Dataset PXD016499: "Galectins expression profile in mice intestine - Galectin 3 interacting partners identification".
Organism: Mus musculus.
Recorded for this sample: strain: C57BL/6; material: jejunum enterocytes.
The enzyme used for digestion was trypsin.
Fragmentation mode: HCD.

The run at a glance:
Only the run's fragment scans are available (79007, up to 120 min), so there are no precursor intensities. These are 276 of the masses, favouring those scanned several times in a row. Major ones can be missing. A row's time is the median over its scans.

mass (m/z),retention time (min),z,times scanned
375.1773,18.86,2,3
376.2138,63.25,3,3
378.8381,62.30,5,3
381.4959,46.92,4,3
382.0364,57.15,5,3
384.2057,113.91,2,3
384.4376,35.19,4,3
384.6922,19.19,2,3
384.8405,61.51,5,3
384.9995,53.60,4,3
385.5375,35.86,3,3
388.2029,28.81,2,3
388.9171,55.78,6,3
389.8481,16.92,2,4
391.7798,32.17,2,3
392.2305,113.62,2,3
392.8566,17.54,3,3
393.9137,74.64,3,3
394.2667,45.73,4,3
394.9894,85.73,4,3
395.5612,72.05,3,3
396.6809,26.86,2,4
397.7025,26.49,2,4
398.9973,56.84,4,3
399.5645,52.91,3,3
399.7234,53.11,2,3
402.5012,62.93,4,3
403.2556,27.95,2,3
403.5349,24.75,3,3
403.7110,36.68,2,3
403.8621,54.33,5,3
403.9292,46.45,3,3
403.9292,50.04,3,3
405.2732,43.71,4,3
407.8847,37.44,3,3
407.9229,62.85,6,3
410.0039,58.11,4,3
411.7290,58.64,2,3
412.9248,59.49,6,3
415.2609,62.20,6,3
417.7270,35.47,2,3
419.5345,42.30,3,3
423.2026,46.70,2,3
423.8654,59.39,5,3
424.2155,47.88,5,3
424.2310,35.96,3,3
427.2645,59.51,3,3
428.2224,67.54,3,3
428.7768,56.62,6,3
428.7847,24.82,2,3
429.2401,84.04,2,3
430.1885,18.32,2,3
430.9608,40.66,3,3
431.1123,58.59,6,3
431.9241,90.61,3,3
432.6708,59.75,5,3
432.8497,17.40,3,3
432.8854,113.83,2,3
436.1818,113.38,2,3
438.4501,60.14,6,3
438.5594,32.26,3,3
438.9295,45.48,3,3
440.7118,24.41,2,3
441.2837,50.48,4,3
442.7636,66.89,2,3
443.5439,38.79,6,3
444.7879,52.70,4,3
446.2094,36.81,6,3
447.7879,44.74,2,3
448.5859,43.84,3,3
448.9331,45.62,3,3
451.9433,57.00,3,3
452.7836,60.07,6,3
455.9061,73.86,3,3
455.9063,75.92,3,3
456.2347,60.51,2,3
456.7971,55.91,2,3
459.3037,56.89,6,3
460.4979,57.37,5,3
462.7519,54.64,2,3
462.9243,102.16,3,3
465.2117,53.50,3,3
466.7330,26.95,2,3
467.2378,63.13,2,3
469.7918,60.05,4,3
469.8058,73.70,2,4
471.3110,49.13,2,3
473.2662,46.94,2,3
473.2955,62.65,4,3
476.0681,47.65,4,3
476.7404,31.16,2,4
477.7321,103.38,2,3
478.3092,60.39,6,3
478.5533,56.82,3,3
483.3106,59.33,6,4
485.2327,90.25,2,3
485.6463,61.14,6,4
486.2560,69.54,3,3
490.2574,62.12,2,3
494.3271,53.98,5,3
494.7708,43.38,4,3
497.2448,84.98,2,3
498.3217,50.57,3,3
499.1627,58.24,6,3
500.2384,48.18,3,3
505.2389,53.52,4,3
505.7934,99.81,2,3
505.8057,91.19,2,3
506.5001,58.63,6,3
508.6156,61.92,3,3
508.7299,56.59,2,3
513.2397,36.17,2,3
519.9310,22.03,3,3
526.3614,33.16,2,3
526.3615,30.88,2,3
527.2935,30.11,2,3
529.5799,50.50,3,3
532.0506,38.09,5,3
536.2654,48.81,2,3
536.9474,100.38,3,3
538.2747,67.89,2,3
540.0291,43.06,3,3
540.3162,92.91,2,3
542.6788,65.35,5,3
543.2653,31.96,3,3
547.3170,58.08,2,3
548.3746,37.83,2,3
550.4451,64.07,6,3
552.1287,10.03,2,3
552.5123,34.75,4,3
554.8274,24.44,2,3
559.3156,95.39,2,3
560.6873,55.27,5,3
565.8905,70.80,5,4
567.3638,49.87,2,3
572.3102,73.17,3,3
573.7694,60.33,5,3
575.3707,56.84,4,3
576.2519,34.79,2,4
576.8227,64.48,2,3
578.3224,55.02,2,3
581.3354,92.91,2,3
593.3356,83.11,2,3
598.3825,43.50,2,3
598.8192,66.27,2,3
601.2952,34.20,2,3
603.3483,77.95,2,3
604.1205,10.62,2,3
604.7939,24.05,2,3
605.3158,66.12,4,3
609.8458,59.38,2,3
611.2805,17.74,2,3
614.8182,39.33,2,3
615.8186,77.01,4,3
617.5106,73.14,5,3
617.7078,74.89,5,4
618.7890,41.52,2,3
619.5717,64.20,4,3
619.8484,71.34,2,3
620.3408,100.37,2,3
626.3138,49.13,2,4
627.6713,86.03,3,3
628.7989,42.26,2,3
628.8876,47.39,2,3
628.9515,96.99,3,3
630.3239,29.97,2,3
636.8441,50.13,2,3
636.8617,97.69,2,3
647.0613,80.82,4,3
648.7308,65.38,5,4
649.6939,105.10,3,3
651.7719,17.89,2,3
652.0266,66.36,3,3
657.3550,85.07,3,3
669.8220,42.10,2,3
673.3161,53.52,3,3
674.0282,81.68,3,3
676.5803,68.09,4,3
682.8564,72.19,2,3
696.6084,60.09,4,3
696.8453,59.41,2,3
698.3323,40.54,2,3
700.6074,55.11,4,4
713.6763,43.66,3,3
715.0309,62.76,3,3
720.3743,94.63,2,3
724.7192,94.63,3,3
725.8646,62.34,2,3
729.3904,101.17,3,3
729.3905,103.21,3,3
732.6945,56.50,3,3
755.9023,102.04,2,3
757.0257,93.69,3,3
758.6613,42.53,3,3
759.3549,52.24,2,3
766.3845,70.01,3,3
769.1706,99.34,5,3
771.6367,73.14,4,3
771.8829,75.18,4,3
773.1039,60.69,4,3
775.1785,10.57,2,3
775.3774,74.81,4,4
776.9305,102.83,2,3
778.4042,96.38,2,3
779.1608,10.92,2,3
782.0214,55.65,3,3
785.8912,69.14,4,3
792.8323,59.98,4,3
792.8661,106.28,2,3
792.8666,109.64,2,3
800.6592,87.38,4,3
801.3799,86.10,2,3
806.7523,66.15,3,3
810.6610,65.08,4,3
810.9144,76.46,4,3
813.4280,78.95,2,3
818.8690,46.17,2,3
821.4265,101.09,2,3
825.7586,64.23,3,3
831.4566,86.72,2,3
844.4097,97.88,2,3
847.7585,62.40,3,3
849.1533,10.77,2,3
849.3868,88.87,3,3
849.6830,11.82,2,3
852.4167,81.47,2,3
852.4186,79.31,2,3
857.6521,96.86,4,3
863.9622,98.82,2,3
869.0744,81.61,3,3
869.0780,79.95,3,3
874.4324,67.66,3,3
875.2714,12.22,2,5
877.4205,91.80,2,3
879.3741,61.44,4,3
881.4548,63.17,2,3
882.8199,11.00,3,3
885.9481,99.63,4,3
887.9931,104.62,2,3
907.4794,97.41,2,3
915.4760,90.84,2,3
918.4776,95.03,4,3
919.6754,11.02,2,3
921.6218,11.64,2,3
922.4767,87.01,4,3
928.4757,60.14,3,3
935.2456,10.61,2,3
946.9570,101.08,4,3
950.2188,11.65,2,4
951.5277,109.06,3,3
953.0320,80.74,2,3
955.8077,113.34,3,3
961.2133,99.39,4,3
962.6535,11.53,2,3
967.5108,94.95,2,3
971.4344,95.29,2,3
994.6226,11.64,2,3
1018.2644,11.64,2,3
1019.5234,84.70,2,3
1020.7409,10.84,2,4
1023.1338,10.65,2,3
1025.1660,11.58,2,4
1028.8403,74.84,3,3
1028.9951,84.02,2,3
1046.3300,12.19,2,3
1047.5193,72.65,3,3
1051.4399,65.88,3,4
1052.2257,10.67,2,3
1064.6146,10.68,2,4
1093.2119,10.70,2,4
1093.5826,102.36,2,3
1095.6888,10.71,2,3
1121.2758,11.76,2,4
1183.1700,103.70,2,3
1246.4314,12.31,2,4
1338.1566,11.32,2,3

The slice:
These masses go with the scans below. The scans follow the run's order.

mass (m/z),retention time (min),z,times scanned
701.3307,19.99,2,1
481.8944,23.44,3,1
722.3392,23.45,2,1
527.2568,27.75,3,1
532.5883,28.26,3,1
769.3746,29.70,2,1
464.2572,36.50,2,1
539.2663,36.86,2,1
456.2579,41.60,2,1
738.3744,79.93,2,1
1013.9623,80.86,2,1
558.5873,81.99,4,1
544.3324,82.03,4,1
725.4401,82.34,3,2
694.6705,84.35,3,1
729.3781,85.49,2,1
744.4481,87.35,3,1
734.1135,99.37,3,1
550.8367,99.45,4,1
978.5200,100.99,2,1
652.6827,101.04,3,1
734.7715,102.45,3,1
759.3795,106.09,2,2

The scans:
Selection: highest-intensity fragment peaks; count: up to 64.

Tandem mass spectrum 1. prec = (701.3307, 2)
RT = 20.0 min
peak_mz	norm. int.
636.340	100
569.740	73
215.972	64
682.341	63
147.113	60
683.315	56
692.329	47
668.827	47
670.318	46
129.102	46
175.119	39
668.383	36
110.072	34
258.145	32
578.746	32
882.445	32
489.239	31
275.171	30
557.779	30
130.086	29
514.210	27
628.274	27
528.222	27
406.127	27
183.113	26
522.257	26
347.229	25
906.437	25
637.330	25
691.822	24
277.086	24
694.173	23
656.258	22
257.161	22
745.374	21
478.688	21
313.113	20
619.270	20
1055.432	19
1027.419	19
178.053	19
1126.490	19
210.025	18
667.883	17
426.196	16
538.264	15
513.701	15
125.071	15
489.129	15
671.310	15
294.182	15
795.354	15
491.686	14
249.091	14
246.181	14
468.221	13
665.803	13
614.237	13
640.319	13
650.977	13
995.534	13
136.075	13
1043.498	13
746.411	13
Best hit: ASEAHC[+57.0215]HYVTVK, secure, 99%
Explained peaks: 110.072 [imm. H], 129.102 [y1-H2O], 130.086 [y1-NH3], 136.075 [imm. Y], 147.113 [y1], 246.181 [y2], 347.229 [y3], 478.688 [b8++], 522.257 [y8++], 528.222 [b9++], 557.779 [y9++], 569.740 [b10-H2O++], 578.746 [b10++], 619.270 [b11-H2O++], 628.274 [b11++], 656.258 [b6], 665.803 [y11++], 692.329 [prec-H2O++], 746.411 [y6], 906.437 [y7], 1043.498 [y8], 1055.432 [b9]

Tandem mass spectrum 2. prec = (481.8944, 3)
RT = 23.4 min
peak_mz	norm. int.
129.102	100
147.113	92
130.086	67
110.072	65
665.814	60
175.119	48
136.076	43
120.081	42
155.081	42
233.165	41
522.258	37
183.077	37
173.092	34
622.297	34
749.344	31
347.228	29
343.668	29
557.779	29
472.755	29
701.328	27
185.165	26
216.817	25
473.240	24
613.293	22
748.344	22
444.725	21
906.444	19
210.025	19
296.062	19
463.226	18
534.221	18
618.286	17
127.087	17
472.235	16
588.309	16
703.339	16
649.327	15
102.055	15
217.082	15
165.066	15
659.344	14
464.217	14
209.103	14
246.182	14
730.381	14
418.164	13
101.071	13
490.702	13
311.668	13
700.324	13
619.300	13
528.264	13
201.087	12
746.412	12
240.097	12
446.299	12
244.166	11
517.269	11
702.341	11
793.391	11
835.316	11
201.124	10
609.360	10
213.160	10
Against scan 1, the neutral mass is about 42.01 Da heavier. The peaks in common include that scan's y1, y2, y3, y6, y7, y8++, y9++ and y11++.
Best hit: [+42.0106]-ASEAHC[+57.0215]HYVTVK, probable, 85%; something unlisted, outside chance, 15%
Explained peaks: 102.055 [imm. E], 110.072 [imm. H], 129.102 [y1-H2O], 130.086 [y1-NH3], 136.076 [imm. Y], 147.113 [y1], 173.092 [a2], 183.077 [b2-H2O], 201.087 [b2], 201.124 [internal VT], 209.103 [internal AH], 217.082 [internal SE], 246.182 [y2], 347.228 [y3], 418.164 [b7++], 444.725 [y7-H2O++], 446.299 [y4], 522.258 [y8++], 557.779 [y9++], 609.360 [y5], 613.293 [y10-H2O++], 622.297 [y10++], 665.814 [y11++], 746.412 [y6], 835.316 [b7], 906.444 [y7]

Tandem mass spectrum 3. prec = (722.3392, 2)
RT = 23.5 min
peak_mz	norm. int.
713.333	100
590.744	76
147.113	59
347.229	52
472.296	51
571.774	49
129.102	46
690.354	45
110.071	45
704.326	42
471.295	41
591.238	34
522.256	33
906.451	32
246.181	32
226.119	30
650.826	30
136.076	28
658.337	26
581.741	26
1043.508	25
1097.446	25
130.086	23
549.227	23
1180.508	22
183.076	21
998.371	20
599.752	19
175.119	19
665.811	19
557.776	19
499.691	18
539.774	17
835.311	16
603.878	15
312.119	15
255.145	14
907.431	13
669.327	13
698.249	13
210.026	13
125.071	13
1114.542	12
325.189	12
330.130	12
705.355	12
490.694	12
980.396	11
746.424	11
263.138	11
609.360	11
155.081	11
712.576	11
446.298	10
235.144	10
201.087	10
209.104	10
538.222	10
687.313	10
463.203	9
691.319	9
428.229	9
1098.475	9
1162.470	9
Same neutral mass as scan 2, at another charge and at about the same time. Recurring here: scan 2's y3, y4, y5, y6, y7, y8++, y9++ and y11++.
Best hit: [+42.0106]-ASEAHC[+57.0215]HYVTVK, probable, 85%; something unlisted, outside chance, 15%
Explained peaks: 110.071 [imm. H], 129.102 [y1-H2O], 130.086 [y1-NH3], 136.076 [imm. Y], 147.113 [y1], 183.076 [b2-H2O], 201.087 [b2], 209.104 [internal AH], 235.144 [internal YV-CO], 246.181 [y2], 263.138 [internal YV], 312.119 [b3-H2O], 330.130 [b3], 347.229 [y3], 446.298 [y4], 490.694 [b8-H2O++], 499.691 [b8++], 522.256 [y8++], 538.222 [b5], 549.227 [b9++], 557.776 [y9++], 590.744 [b10-H2O++], 599.752 [b10++], 609.360 [y5], 665.811 [y11++], 698.249 [b6], 713.333 [prec-H2O++], 746.424 [y6], 835.311 [b7], 906.451 [y7], 998.371 [b8], 1043.508 [y8], 1097.446 [b9], 1114.542 [y9]

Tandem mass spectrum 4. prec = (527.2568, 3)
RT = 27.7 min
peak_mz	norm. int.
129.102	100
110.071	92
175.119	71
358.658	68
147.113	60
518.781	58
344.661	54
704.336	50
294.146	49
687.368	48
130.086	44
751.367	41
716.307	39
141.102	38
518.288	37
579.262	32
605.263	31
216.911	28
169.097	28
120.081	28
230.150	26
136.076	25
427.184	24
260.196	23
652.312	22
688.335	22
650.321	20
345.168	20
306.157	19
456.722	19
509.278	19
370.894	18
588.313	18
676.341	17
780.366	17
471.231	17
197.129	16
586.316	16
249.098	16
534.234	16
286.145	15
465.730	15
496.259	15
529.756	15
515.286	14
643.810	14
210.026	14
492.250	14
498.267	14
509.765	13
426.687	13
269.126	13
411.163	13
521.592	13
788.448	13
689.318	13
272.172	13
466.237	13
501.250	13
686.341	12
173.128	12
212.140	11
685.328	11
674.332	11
Best hit: [+26.0157]-AAHSEGHITAGLDM[+15.9949]K, probable, 85%; something unlisted, outside chance, 15%
Explained peaks: 110.071 [imm. H], 129.102 [y1-H2O], 130.086 [y1-NH3], 141.102 [a2], 147.113 [y1], 169.097 [b2], 230.150 [y2-CH4SO], 294.146 [y2], 306.157 [b3], 358.658 [b7++], 411.163 [internal HSEG], 456.722 [b9-H2O++], 465.730 [b9++], 492.250 [y9-H2O++], 501.250 [b10++], 515.286 [y5-CH4SO], 529.756 [b11++], 579.262 [b6], 586.316 [y6-CH4SO], 643.810 [b13++], 650.321 [y6], 687.368 [y7-CH4SO], 716.307 [b7], 751.367 [y7]

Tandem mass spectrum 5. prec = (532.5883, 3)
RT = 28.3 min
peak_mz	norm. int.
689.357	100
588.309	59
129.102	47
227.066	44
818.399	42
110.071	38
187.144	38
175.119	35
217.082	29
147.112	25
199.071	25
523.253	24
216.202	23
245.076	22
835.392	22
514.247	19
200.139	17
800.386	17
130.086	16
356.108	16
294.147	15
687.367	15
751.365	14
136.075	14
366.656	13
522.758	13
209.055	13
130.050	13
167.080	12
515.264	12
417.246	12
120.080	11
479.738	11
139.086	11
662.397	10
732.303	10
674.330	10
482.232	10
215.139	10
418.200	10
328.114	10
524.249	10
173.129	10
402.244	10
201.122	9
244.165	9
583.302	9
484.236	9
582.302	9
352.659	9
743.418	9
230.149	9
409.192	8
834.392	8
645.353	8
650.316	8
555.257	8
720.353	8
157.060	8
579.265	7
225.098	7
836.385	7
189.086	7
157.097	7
Best hit: unknown

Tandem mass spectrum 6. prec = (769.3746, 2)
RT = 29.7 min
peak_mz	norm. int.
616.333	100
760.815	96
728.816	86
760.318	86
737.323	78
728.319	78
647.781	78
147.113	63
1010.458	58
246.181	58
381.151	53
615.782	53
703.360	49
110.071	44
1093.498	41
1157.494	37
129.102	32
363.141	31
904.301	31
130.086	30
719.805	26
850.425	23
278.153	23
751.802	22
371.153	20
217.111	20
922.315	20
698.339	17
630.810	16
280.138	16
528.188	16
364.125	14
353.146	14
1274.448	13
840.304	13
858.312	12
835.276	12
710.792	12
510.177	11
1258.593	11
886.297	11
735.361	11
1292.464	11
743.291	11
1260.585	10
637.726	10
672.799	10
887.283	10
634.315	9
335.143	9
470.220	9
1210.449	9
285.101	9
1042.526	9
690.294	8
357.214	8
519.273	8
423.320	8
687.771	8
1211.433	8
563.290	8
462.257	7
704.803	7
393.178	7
Best hit: AAHSEGHITAGLDMK, secure, 99%
Explained peaks: 110.071 [imm. H], 129.102 [y1-H2O], 130.086 [y1-NH3], 147.113 [y1], 278.153 [y2], 280.138 [b3], 393.178 [y3], 563.290 [y5], 630.810 [b13++], 634.315 [y6], 690.294 [b7], 698.339 [y13++], 735.361 [y7], 1042.526 [y10], 1258.593 [y12], 1260.585 [b13]
Apparently also in the isolation window: ENHM[+15.9949]C[+57.0215]FSPGSEVK (2+), giving 246.181 [y2], 381.151 [b3], 519.273 [y5], 528.188 [b4], 703.360 [y7], 835.276 [b6], 850.425 [y8], 922.315 [b7], 1010.458 [y9], 1157.494 [y10], 1292.464 [b11]

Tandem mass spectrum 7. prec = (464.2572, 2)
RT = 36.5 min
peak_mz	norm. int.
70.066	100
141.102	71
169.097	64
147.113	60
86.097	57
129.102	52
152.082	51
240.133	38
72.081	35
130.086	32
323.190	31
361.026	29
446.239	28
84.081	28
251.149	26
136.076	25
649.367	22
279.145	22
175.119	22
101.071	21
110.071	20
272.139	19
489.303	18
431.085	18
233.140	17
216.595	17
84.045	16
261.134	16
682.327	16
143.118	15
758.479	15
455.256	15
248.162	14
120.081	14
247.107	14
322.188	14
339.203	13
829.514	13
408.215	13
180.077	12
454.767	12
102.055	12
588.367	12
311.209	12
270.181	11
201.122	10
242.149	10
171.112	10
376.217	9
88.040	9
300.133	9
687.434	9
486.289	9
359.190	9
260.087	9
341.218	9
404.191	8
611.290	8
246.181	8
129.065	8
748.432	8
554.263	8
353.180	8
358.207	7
Best hit: [+42.0106]-HVFGQAVK, probable, 85%; something unlisted, outside chance, 15%
Explained peaks: 72.081 [imm. V], 84.045 [imm. Q-NH3], 84.081 [imm. K-NH3], 101.071 [imm. Q], 110.071 [imm. H], 120.081 [imm. F], 129.102 [y1-H2O], 130.086 [y1-NH3], 147.113 [y1], 152.082 [a1], 180.077 [b1], 246.181 [y2], 251.149 [a2], 261.134 [b2-H2O], 279.145 [b2], 404.191 [internal FGQA], 455.256 [prec-H2O++], 611.290 [b5], 649.367 [y6], 682.327 [b6], 748.432 [y7]

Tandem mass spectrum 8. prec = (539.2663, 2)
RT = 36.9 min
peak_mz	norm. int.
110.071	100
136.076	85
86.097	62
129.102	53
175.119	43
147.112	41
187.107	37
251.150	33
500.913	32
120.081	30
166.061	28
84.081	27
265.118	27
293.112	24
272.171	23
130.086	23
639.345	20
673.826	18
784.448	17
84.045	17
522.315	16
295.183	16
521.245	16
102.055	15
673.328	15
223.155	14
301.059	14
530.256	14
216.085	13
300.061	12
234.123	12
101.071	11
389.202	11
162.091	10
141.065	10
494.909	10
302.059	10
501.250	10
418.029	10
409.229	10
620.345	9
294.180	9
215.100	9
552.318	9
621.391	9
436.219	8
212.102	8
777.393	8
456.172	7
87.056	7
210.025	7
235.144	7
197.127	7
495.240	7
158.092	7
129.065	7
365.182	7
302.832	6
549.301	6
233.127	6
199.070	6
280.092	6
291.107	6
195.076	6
Best hit: DVNEAIAAM[+15.9949]K, secure, 99%
Explained peaks: 84.045 [imm. E-H2O], 84.081 [imm. K-NH3], 86.097 [imm. L/I], 87.056 [imm. N], 102.055 [imm. E], 129.102 [y1-H2O], 130.086 [y1-NH3], 147.112 [y1], 187.107 [a2], 215.100 [b2], 365.182 [y3], 436.219 [y4], 530.256 [prec-H2O++], 549.301 [y5], 620.345 [y6]

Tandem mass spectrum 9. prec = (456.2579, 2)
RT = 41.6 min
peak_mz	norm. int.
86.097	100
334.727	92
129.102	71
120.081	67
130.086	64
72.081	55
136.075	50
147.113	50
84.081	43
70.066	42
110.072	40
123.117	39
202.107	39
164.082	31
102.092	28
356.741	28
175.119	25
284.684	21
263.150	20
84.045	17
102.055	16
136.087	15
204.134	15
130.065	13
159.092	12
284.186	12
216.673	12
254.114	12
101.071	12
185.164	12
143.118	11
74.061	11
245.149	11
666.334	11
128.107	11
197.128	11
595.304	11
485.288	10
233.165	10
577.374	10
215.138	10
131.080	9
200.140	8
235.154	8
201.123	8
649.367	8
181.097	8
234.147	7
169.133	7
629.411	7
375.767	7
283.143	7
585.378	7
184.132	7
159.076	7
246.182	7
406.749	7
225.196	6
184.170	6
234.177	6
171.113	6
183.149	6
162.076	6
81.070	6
Compared with scan 7, the neutral mass is about 16.00 Da lighter. Shared peaks include that scan's y1, y2 and y6. Moved by the same mass: that scan's b1 to 164.082, b2 to 263.150, b5 to 595.304, b6 to 666.334.
Best hit: [+26.0157]-HVFGQAVK, favoured, 80%; something unlisted, outside chance, 20%
Explained peaks: 72.081 [imm. V], 84.045 [imm. Q-NH3], 84.081 [imm. K-NH3], 101.071 [imm. Q], 110.072 [imm. H], 120.081 [imm. F], 129.102 [y1-H2O], 130.086 [y1-NH3], 136.087 [a1], 147.113 [y1], 164.082 [b1], 235.154 [a2], 246.182 [y2], 263.150 [b2], 595.304 [b5], 649.367 [y6], 666.334 [b6]

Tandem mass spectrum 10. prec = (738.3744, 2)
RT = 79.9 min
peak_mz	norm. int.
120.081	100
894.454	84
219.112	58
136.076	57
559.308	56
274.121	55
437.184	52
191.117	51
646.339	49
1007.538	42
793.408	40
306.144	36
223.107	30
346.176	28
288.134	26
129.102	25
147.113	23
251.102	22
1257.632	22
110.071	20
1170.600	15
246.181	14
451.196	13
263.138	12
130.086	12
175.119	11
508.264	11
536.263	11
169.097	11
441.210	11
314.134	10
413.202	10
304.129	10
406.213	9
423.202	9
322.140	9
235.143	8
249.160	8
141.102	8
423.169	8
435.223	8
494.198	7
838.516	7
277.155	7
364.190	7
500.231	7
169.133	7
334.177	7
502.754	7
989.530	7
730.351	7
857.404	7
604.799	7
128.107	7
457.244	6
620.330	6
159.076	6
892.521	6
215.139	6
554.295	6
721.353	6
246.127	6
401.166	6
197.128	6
Best hit: FASYLTFSPSEVK, secure, 99%
Explained peaks: 120.081 [imm. F], 129.102 [y1-H2O], 130.086 [y1-NH3], 136.076 [imm. Y], 147.113 [y1], 159.076 [internal AS], 191.117 [a2], 197.128 [internal LT-H2O], 215.139 [internal LT], 219.112 [b2], 223.107 [internal SY-CO], 246.181 [y2], 249.160 [internal YL-CO], 251.102 [internal SY], 277.155 [internal YL], 288.134 [b3-H2O], 304.129 [internal ASY-H2O], 306.144 [b3], 314.134 [internal PSE], 322.140 [internal ASY], 401.166 [internal SPSE], 413.202 [internal PSEV], 435.223 [internal ASYL], 451.196 [b4-H2O], 559.308 [y5], 646.339 [y6], 793.408 [y7], 894.454 [y8], 989.530 [y9-H2O], 1007.538 [y9], 1170.600 [y10], 1257.632 [y11]

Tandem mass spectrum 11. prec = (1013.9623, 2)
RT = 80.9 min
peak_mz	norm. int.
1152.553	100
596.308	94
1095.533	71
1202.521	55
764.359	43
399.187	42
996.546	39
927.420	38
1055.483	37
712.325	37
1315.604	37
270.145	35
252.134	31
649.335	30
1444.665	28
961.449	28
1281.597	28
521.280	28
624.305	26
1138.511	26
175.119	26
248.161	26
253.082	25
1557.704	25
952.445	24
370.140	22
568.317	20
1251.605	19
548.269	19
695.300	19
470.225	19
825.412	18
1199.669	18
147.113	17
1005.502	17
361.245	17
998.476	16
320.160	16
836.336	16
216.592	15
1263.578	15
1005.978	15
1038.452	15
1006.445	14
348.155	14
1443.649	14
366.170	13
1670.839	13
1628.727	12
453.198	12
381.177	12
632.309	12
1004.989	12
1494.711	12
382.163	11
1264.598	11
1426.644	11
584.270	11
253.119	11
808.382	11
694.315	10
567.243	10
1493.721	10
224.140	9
Best hit: unassigned

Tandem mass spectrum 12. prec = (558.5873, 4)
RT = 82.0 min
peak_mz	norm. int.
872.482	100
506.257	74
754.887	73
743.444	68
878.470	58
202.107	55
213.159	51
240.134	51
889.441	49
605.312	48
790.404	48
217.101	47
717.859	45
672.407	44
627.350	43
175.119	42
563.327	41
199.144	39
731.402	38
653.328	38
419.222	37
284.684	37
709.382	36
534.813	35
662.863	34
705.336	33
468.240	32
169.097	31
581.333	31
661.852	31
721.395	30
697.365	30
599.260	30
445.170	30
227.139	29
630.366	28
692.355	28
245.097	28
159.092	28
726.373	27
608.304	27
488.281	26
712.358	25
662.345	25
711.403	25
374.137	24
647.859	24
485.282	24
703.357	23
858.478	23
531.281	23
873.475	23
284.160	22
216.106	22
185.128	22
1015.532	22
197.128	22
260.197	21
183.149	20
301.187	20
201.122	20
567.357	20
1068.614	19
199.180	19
Best hit: LKPSVIIGVAGAGPLFTH[+57.0215]GVIK, outside chance, 35%; something unlisted, favoured, 65%
Explained peaks: 260.197 [y2], 534.813 [y9++], 563.327 [y10++], 627.350 [y12++], 662.863 [y13++], 711.403 [y6], 858.478 [y7], 1068.614 [y9]

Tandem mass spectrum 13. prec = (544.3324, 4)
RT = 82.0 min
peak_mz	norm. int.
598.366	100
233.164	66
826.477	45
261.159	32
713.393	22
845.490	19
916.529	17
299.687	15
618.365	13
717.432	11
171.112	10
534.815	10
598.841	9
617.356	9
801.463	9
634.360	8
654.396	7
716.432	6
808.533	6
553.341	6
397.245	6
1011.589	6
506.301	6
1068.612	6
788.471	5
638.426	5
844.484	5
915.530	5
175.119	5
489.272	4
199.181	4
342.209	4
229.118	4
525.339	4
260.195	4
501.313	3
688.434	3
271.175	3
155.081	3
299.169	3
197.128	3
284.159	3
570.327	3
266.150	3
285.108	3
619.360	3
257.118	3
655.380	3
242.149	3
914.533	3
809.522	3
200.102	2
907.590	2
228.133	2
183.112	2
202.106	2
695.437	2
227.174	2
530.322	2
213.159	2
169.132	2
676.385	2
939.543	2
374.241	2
Best hit: LKPSVIIGVAGAGPLFTHGVIK, secure, 99%
Explained peaks: 260.195 [y2], 506.301 [y9++], 525.339 [b5], 534.815 [y10++], 553.341 [y5], 570.327 [y11++], 598.841 [y12++], 634.360 [y13++], 638.426 [b6], 654.396 [y6], 801.463 [y7], 808.533 [b8], 907.590 [b9], 914.533 [y8], 1011.589 [y9], 1068.612 [y10]

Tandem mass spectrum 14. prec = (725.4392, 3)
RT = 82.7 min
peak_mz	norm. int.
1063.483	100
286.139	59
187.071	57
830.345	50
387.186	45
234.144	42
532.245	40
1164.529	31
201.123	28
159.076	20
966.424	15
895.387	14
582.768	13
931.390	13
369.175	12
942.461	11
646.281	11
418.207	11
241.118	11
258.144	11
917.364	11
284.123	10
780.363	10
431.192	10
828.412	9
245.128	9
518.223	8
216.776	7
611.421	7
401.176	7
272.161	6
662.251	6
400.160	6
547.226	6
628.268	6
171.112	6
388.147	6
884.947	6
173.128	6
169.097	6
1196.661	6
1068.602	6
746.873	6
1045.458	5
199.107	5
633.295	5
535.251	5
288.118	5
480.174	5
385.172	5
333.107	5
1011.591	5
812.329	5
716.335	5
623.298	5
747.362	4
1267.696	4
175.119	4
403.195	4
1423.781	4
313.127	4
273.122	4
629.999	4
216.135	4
Best hit: LKPSVIIGVAGAGPLFTHGVIK, uncertain, 60%; something unlisted, uncertain, 40%
Explained peaks: 1011.591 [y9], 1068.602 [y10], 1196.661 [y12], 1267.696 [y13], 1423.781 [y15]

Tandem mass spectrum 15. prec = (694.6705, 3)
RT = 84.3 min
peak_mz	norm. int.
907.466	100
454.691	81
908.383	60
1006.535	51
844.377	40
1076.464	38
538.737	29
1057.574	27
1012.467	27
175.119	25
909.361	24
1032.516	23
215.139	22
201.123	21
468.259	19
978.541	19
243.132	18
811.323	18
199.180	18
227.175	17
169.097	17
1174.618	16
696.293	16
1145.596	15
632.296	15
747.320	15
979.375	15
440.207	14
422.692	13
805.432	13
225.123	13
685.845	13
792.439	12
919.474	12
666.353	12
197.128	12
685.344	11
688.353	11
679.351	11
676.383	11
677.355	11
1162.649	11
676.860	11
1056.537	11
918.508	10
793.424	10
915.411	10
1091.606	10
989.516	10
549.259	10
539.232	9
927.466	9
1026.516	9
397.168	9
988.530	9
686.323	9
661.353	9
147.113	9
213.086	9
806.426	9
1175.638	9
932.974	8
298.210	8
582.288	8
Best hit: not identified

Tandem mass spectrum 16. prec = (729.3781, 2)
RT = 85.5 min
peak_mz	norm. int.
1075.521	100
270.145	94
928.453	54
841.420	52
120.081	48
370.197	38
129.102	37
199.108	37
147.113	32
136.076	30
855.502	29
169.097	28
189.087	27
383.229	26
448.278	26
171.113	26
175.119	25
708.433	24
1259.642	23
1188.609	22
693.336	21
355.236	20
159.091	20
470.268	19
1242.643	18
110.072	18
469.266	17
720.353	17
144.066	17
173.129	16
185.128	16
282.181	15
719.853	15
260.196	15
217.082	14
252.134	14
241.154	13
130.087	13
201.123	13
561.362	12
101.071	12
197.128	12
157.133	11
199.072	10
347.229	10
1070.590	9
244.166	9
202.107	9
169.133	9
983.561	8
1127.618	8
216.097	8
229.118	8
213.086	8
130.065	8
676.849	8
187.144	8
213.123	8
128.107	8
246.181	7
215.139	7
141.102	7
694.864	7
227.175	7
Best hit: TPAIFSPAFYTSR, secure, 99%
Explained peaks: 120.081 [imm. F], 136.076 [imm. Y], 141.102 [internal PA-CO], 157.133 [internal AI-CO], 169.097 [internal PA], 171.113 [a2], 175.119 [y1], 185.128 [internal AI], 189.087 [internal TS], 199.108 [b2], 252.134 [b3-H2O], 270.145 [b3], 282.181 [internal PAI], 355.236 [a4], 383.229 [b4], 841.420 [y7], 928.453 [y8], 1075.521 [y9], 1188.609 [y10], 1259.642 [y11]

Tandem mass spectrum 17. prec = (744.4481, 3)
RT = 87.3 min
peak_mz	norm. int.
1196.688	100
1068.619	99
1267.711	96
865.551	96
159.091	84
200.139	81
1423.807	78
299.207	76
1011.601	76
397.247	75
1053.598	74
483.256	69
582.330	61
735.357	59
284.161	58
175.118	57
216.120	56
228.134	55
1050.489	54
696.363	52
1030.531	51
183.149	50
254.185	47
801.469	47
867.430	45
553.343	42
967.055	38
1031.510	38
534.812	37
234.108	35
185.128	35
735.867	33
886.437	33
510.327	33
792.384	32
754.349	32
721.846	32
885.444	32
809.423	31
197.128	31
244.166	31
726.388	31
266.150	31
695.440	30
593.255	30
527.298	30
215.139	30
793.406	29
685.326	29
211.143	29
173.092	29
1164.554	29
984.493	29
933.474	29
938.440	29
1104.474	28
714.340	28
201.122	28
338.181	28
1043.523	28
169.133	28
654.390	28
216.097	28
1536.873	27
Against scan 13, the neutral mass is about 57.02 Da heavier. Recurring here: scan 13's y5, y6, y7, y9, y10 and y10++. Shifted by that mass: that scan's b6 to 695.440, b8 to 865.551.
Best hit: [+57.0215]-LKPSVIIGVAGAGPLFTHGVIK, uncertain, 60%; LK[+57.0215]PSVIIGVAGAGPLFTHGVIK, outside chance, 10%; something unlisted, outside chance, 30%
Localization is not certain.
Explained peaks (best match): 228.134 [internal GVA], 266.150 [internal PSV-H2O], 284.161 [internal PSV], 299.207 [b2], 397.247 [internal PSVI], 510.327 [internal PSVII], 534.812 [y10++], 553.343 [y5], 654.390 [y6], 695.440 [b6], 801.469 [y7], 865.551 [b8], 967.055 [y20++], 1011.601 [y9], 1068.619 [y10], 1196.688 [y12], 1267.711 [y13], 1423.807 [y15], 1536.873 [y16]

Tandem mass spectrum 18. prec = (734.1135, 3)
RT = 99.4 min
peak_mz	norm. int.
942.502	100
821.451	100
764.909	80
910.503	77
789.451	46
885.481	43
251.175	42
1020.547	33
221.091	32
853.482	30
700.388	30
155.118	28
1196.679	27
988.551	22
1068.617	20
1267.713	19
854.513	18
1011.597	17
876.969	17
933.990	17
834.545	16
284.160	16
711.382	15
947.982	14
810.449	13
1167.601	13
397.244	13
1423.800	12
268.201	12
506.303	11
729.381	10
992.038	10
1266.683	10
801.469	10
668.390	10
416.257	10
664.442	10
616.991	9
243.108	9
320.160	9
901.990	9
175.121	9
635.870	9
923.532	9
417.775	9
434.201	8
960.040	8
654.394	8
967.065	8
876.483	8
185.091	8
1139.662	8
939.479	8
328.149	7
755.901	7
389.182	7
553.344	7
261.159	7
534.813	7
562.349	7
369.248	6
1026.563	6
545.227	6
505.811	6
Compared with scan 13, the neutral mass is about 26.02 Da heavier. Recurring here: that scan's y5, y6, y7, y9, y9++, y10 and y10++. Moved by the same mass: that scan's b6 to 664.442, b8 to 834.545.
Best hit: [+26.0157]-LKPSVIIGVAGAGPLFTHGVIK, favoured, 80%; something unlisted, outside chance, 20%
Explained peaks: 251.175 [b2-NH3], 268.201 [b2], 284.160 [internal PSV], 397.244 [internal PSVI], 417.775 [b8++], 506.303 [y9++], 534.813 [y10++], 553.344 [y5], 654.394 [y6], 664.442 [b6], 801.469 [y7], 834.545 [b8], 967.065 [y20++], 1011.597 [y9], 1068.617 [y10], 1139.662 [y11], 1196.679 [y12], 1267.713 [y13], 1423.800 [y15]

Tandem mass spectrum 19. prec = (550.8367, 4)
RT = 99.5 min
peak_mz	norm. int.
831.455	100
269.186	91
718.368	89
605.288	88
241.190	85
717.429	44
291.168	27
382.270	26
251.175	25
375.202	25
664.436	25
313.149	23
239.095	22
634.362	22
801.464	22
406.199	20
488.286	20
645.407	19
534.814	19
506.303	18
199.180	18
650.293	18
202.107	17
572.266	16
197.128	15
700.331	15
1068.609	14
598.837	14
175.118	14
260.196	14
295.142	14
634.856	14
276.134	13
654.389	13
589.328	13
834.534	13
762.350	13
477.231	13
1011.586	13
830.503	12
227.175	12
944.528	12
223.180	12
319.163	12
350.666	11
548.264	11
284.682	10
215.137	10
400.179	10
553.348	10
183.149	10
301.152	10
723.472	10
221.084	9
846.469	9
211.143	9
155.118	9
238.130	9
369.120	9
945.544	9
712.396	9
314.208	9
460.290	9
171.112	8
Relative to scan 13, this peptide measures about 26.02 Da heavier. The peaks in common include that scan's y6, y7, y9, y9++, y10, y10++, y12++ and y13++. Shifted by that mass: scan 13's b6 to 664.436, b8 to 834.534.
Best hit: [+26.0157]-LKPSVIIGVAGAGPLFTHGVIK, favoured, 65%; something unlisted, outside chance, 35%
Explained peaks: 251.175 [b2-NH3], 260.196 [y2], 506.303 [y9++], 534.814 [y10++], 553.348 [y5], 598.837 [y12++], 634.362 [y13++], 654.389 [y6], 664.436 [b6], 712.396 [y15++], 801.464 [y7], 834.534 [b8], 1011.586 [y9], 1068.609 [y10]

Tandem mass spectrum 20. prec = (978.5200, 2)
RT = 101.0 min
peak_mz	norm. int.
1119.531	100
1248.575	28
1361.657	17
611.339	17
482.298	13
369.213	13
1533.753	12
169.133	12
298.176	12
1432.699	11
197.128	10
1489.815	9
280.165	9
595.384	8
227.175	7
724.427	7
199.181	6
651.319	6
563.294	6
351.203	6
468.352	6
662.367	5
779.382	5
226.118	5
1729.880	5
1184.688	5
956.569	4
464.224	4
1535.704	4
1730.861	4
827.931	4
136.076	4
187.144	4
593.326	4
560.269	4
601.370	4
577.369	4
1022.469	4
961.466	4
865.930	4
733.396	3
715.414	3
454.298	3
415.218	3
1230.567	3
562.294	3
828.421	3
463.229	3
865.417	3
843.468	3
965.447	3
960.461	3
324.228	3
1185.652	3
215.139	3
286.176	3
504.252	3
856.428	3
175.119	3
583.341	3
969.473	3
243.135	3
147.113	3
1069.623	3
Best hit: LLPVTALEPGWQFGSAGGR, secure, 99%
Explained peaks: 169.133 [internal PV-CO], 175.119 [y1], 197.128 [internal PV], 199.181 [a2], 215.139 [internal LE-CO], 227.175 [b2], 243.135 [internal LE], 280.165 [internal PVT-H2O], 286.176 [internal TAL], 298.176 [internal PVT], 324.228 [b3], 369.213 [internal PVTA], 415.218 [internal TALE], 482.298 [internal PVTAL], 504.252 [y6], 560.269 [y11++], 577.369 [b6-H2O], 595.384 [b6], 611.339 [internal PVTALE], 651.319 [y7], 779.382 [y8], 856.428 [y17-H2O++], 965.447 [y9], 1022.469 [y10], 1119.531 [y11], 1230.567 [y12-H2O], 1248.575 [y12], 1361.657 [y13], 1432.699 [y14], 1533.753 [y15], 1729.880 [y17]

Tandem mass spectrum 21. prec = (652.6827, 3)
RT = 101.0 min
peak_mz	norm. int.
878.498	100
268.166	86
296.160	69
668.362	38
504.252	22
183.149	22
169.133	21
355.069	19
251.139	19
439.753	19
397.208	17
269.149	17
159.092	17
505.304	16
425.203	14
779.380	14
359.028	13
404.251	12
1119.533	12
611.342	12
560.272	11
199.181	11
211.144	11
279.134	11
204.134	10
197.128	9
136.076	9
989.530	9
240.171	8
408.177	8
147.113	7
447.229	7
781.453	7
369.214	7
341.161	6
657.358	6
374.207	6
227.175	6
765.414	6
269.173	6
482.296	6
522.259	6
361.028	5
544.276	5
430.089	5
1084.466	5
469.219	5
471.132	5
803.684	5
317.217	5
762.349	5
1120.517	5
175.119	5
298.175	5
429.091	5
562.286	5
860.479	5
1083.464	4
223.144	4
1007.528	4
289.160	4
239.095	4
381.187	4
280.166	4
Same neutral mass as scan 20, in a different charge state and at about the same time. Shared peaks include that scan's b2, y1, y6, y8, y11 and y11++.
Best hit: LLPVTALEPGWQFGSAGGR, probable, 90%
Explained peaks: 159.092 [imm. W], 175.119 [y1], 199.181 [a2], 227.175 [b2], 289.160 [y3], 381.187 [y8-H2O++], 447.229 [y5], 504.252 [y6], 560.272 [y11++], 762.349 [y8-NH3], 779.380 [y8], 1119.533 [y11]

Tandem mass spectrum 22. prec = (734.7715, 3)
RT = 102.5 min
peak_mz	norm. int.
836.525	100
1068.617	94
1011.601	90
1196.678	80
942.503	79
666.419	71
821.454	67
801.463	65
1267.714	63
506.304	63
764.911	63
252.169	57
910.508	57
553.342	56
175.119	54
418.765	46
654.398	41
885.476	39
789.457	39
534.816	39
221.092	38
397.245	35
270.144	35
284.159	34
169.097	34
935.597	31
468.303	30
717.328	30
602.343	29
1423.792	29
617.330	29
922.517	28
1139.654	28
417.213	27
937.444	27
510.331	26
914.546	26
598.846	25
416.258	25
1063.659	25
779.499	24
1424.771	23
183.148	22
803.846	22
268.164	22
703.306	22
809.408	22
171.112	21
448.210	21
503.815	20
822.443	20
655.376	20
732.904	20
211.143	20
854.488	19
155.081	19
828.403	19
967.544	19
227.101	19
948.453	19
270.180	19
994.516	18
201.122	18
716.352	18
Against scan 13, the neutral mass is about 27.99 Da heavier. Shared peaks include scan 13's y6, y7, y8, y9, y9++, y10, y10++ and y12++. Shifted by that mass: scan 13's b5 to 553.342, b6 to 666.419, b8 to 836.525, b9 to 935.597.
Best hit: [+27.9949]-LKPSVIIGVAGAGPLFTHGVIK, favoured, 80%; something unlisted, outside chance, 20%
Explained peaks: 155.081 [internal GP], 171.112 [internal IG], 175.119 [b3-H2O++], 183.148 [internal PL-CO], 211.143 [internal PL], 252.169 [b2-H2O], 268.164 [b5-H2O++], 270.180 [b2], 284.159 [internal PSV], 397.245 [internal PSVI], 418.765 [b8++], 468.303 [b9++], 503.815 [b10++], 506.304 [y9++], 510.331 [internal PSVII], 534.816 [y10++], 553.342 [b5], 598.846 [y12++], 654.398 [y6], 666.419 [b6], 779.499 [b7], 801.463 [y7], 836.525 [b8], 914.546 [y8], 922.517 [b19++], 935.597 [b9], 1011.601 [y9], 1063.659 [b11], 1068.617 [y10], 1139.654 [y11], 1196.678 [y12], 1267.714 [y13], 1423.792 [y15]

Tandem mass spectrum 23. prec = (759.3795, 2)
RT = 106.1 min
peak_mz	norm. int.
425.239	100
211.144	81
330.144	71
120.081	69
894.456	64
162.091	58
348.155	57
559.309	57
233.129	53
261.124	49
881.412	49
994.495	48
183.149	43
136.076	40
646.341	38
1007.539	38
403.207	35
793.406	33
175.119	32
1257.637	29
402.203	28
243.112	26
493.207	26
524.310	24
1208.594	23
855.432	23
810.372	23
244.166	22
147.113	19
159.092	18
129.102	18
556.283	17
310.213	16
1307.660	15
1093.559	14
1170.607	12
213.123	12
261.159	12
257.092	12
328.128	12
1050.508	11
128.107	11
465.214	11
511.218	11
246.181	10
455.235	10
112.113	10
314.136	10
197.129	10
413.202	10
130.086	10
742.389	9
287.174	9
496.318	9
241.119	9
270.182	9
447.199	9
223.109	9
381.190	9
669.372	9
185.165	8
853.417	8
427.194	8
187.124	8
Against scan 10, this peptide measures about 42.01 Da heavier. Recurring here: that scan's y2, y5, y6, y7, y8, y9, y10 and y11. Shifted by that mass: that scan's b2 to 261.124, b3 to 348.155.
Best hit: [+42.0106]-FASYLTFSPSEVK, favoured, 80%; something unlisted, outside chance, 20%
Explained peaks: 120.081 [imm. F], 129.102 [y1-H2O], 130.086 [y1-NH3], 136.076 [imm. Y], 147.113 [y1], 162.091 [a1], 233.129 [a2], 243.112 [b2-H2O], 246.181 [y2], 261.124 [b2], 314.136 [internal PSE], 330.144 [b3-H2O], 348.155 [b3], 413.202 [internal PSEV], 493.207 [b4-H2O], 511.218 [b4], 559.309 [y5], 646.341 [y6], 793.406 [y7], 894.456 [y8], 1007.539 [y9], 1170.607 [y10], 1257.637 [y11]

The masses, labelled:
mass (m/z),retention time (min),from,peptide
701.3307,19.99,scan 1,ASEAHC[+57.0215]HYVTVK
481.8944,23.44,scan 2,[+42.0106]-ASEAHC[+57.0215]HYVTVK
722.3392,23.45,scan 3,[+42.0106]-ASEAHC[+57.0215]HYVTVK
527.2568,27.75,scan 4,[+26.0157]-AAHSEGHITAGLDM[+15.9949]K
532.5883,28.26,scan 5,not assigned
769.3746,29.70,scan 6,AAHSEGHITAGLDMK
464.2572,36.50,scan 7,[+42.0106]-HVFGQAVK
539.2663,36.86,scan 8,DVNEAIAAM[+15.9949]K
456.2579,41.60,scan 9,[+26.0157]-HVFGQAVK (uncertain)
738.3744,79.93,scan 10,FASYLTFSPSEVK
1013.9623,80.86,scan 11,not assigned
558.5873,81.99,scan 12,LKPSVIIGVAGAGPLFTH[+57.0215]GVIK (only a guess)
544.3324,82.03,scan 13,LKPSVIIGVAGAGPLFTHGVIK
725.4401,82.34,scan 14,LKPSVIIGVAGAGPLFTHGVIK (uncertain)
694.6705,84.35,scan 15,not assigned
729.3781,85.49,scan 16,TPAIFSPAFYTSR
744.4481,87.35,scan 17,[+57.0215]-LKPSVIIGVAGAGPLFTHGVIK (uncertain)
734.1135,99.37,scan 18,[+26.0157]-LKPSVIIGVAGAGPLFTHGVIK (uncertain)
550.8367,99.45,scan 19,[+26.0157]-LKPSVIIGVAGAGPLFTHGVIK (uncertain)
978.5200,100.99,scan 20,LLPVTALEPGWQFGSAGGR
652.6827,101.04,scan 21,LLPVTALEPGWQFGSAGGR
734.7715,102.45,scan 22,[+27.9949]-LKPSVIIGVAGAGPLFTHGVIK (uncertain)
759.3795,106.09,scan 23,[+42.0106]-FASYLTFSPSEVK (uncertain)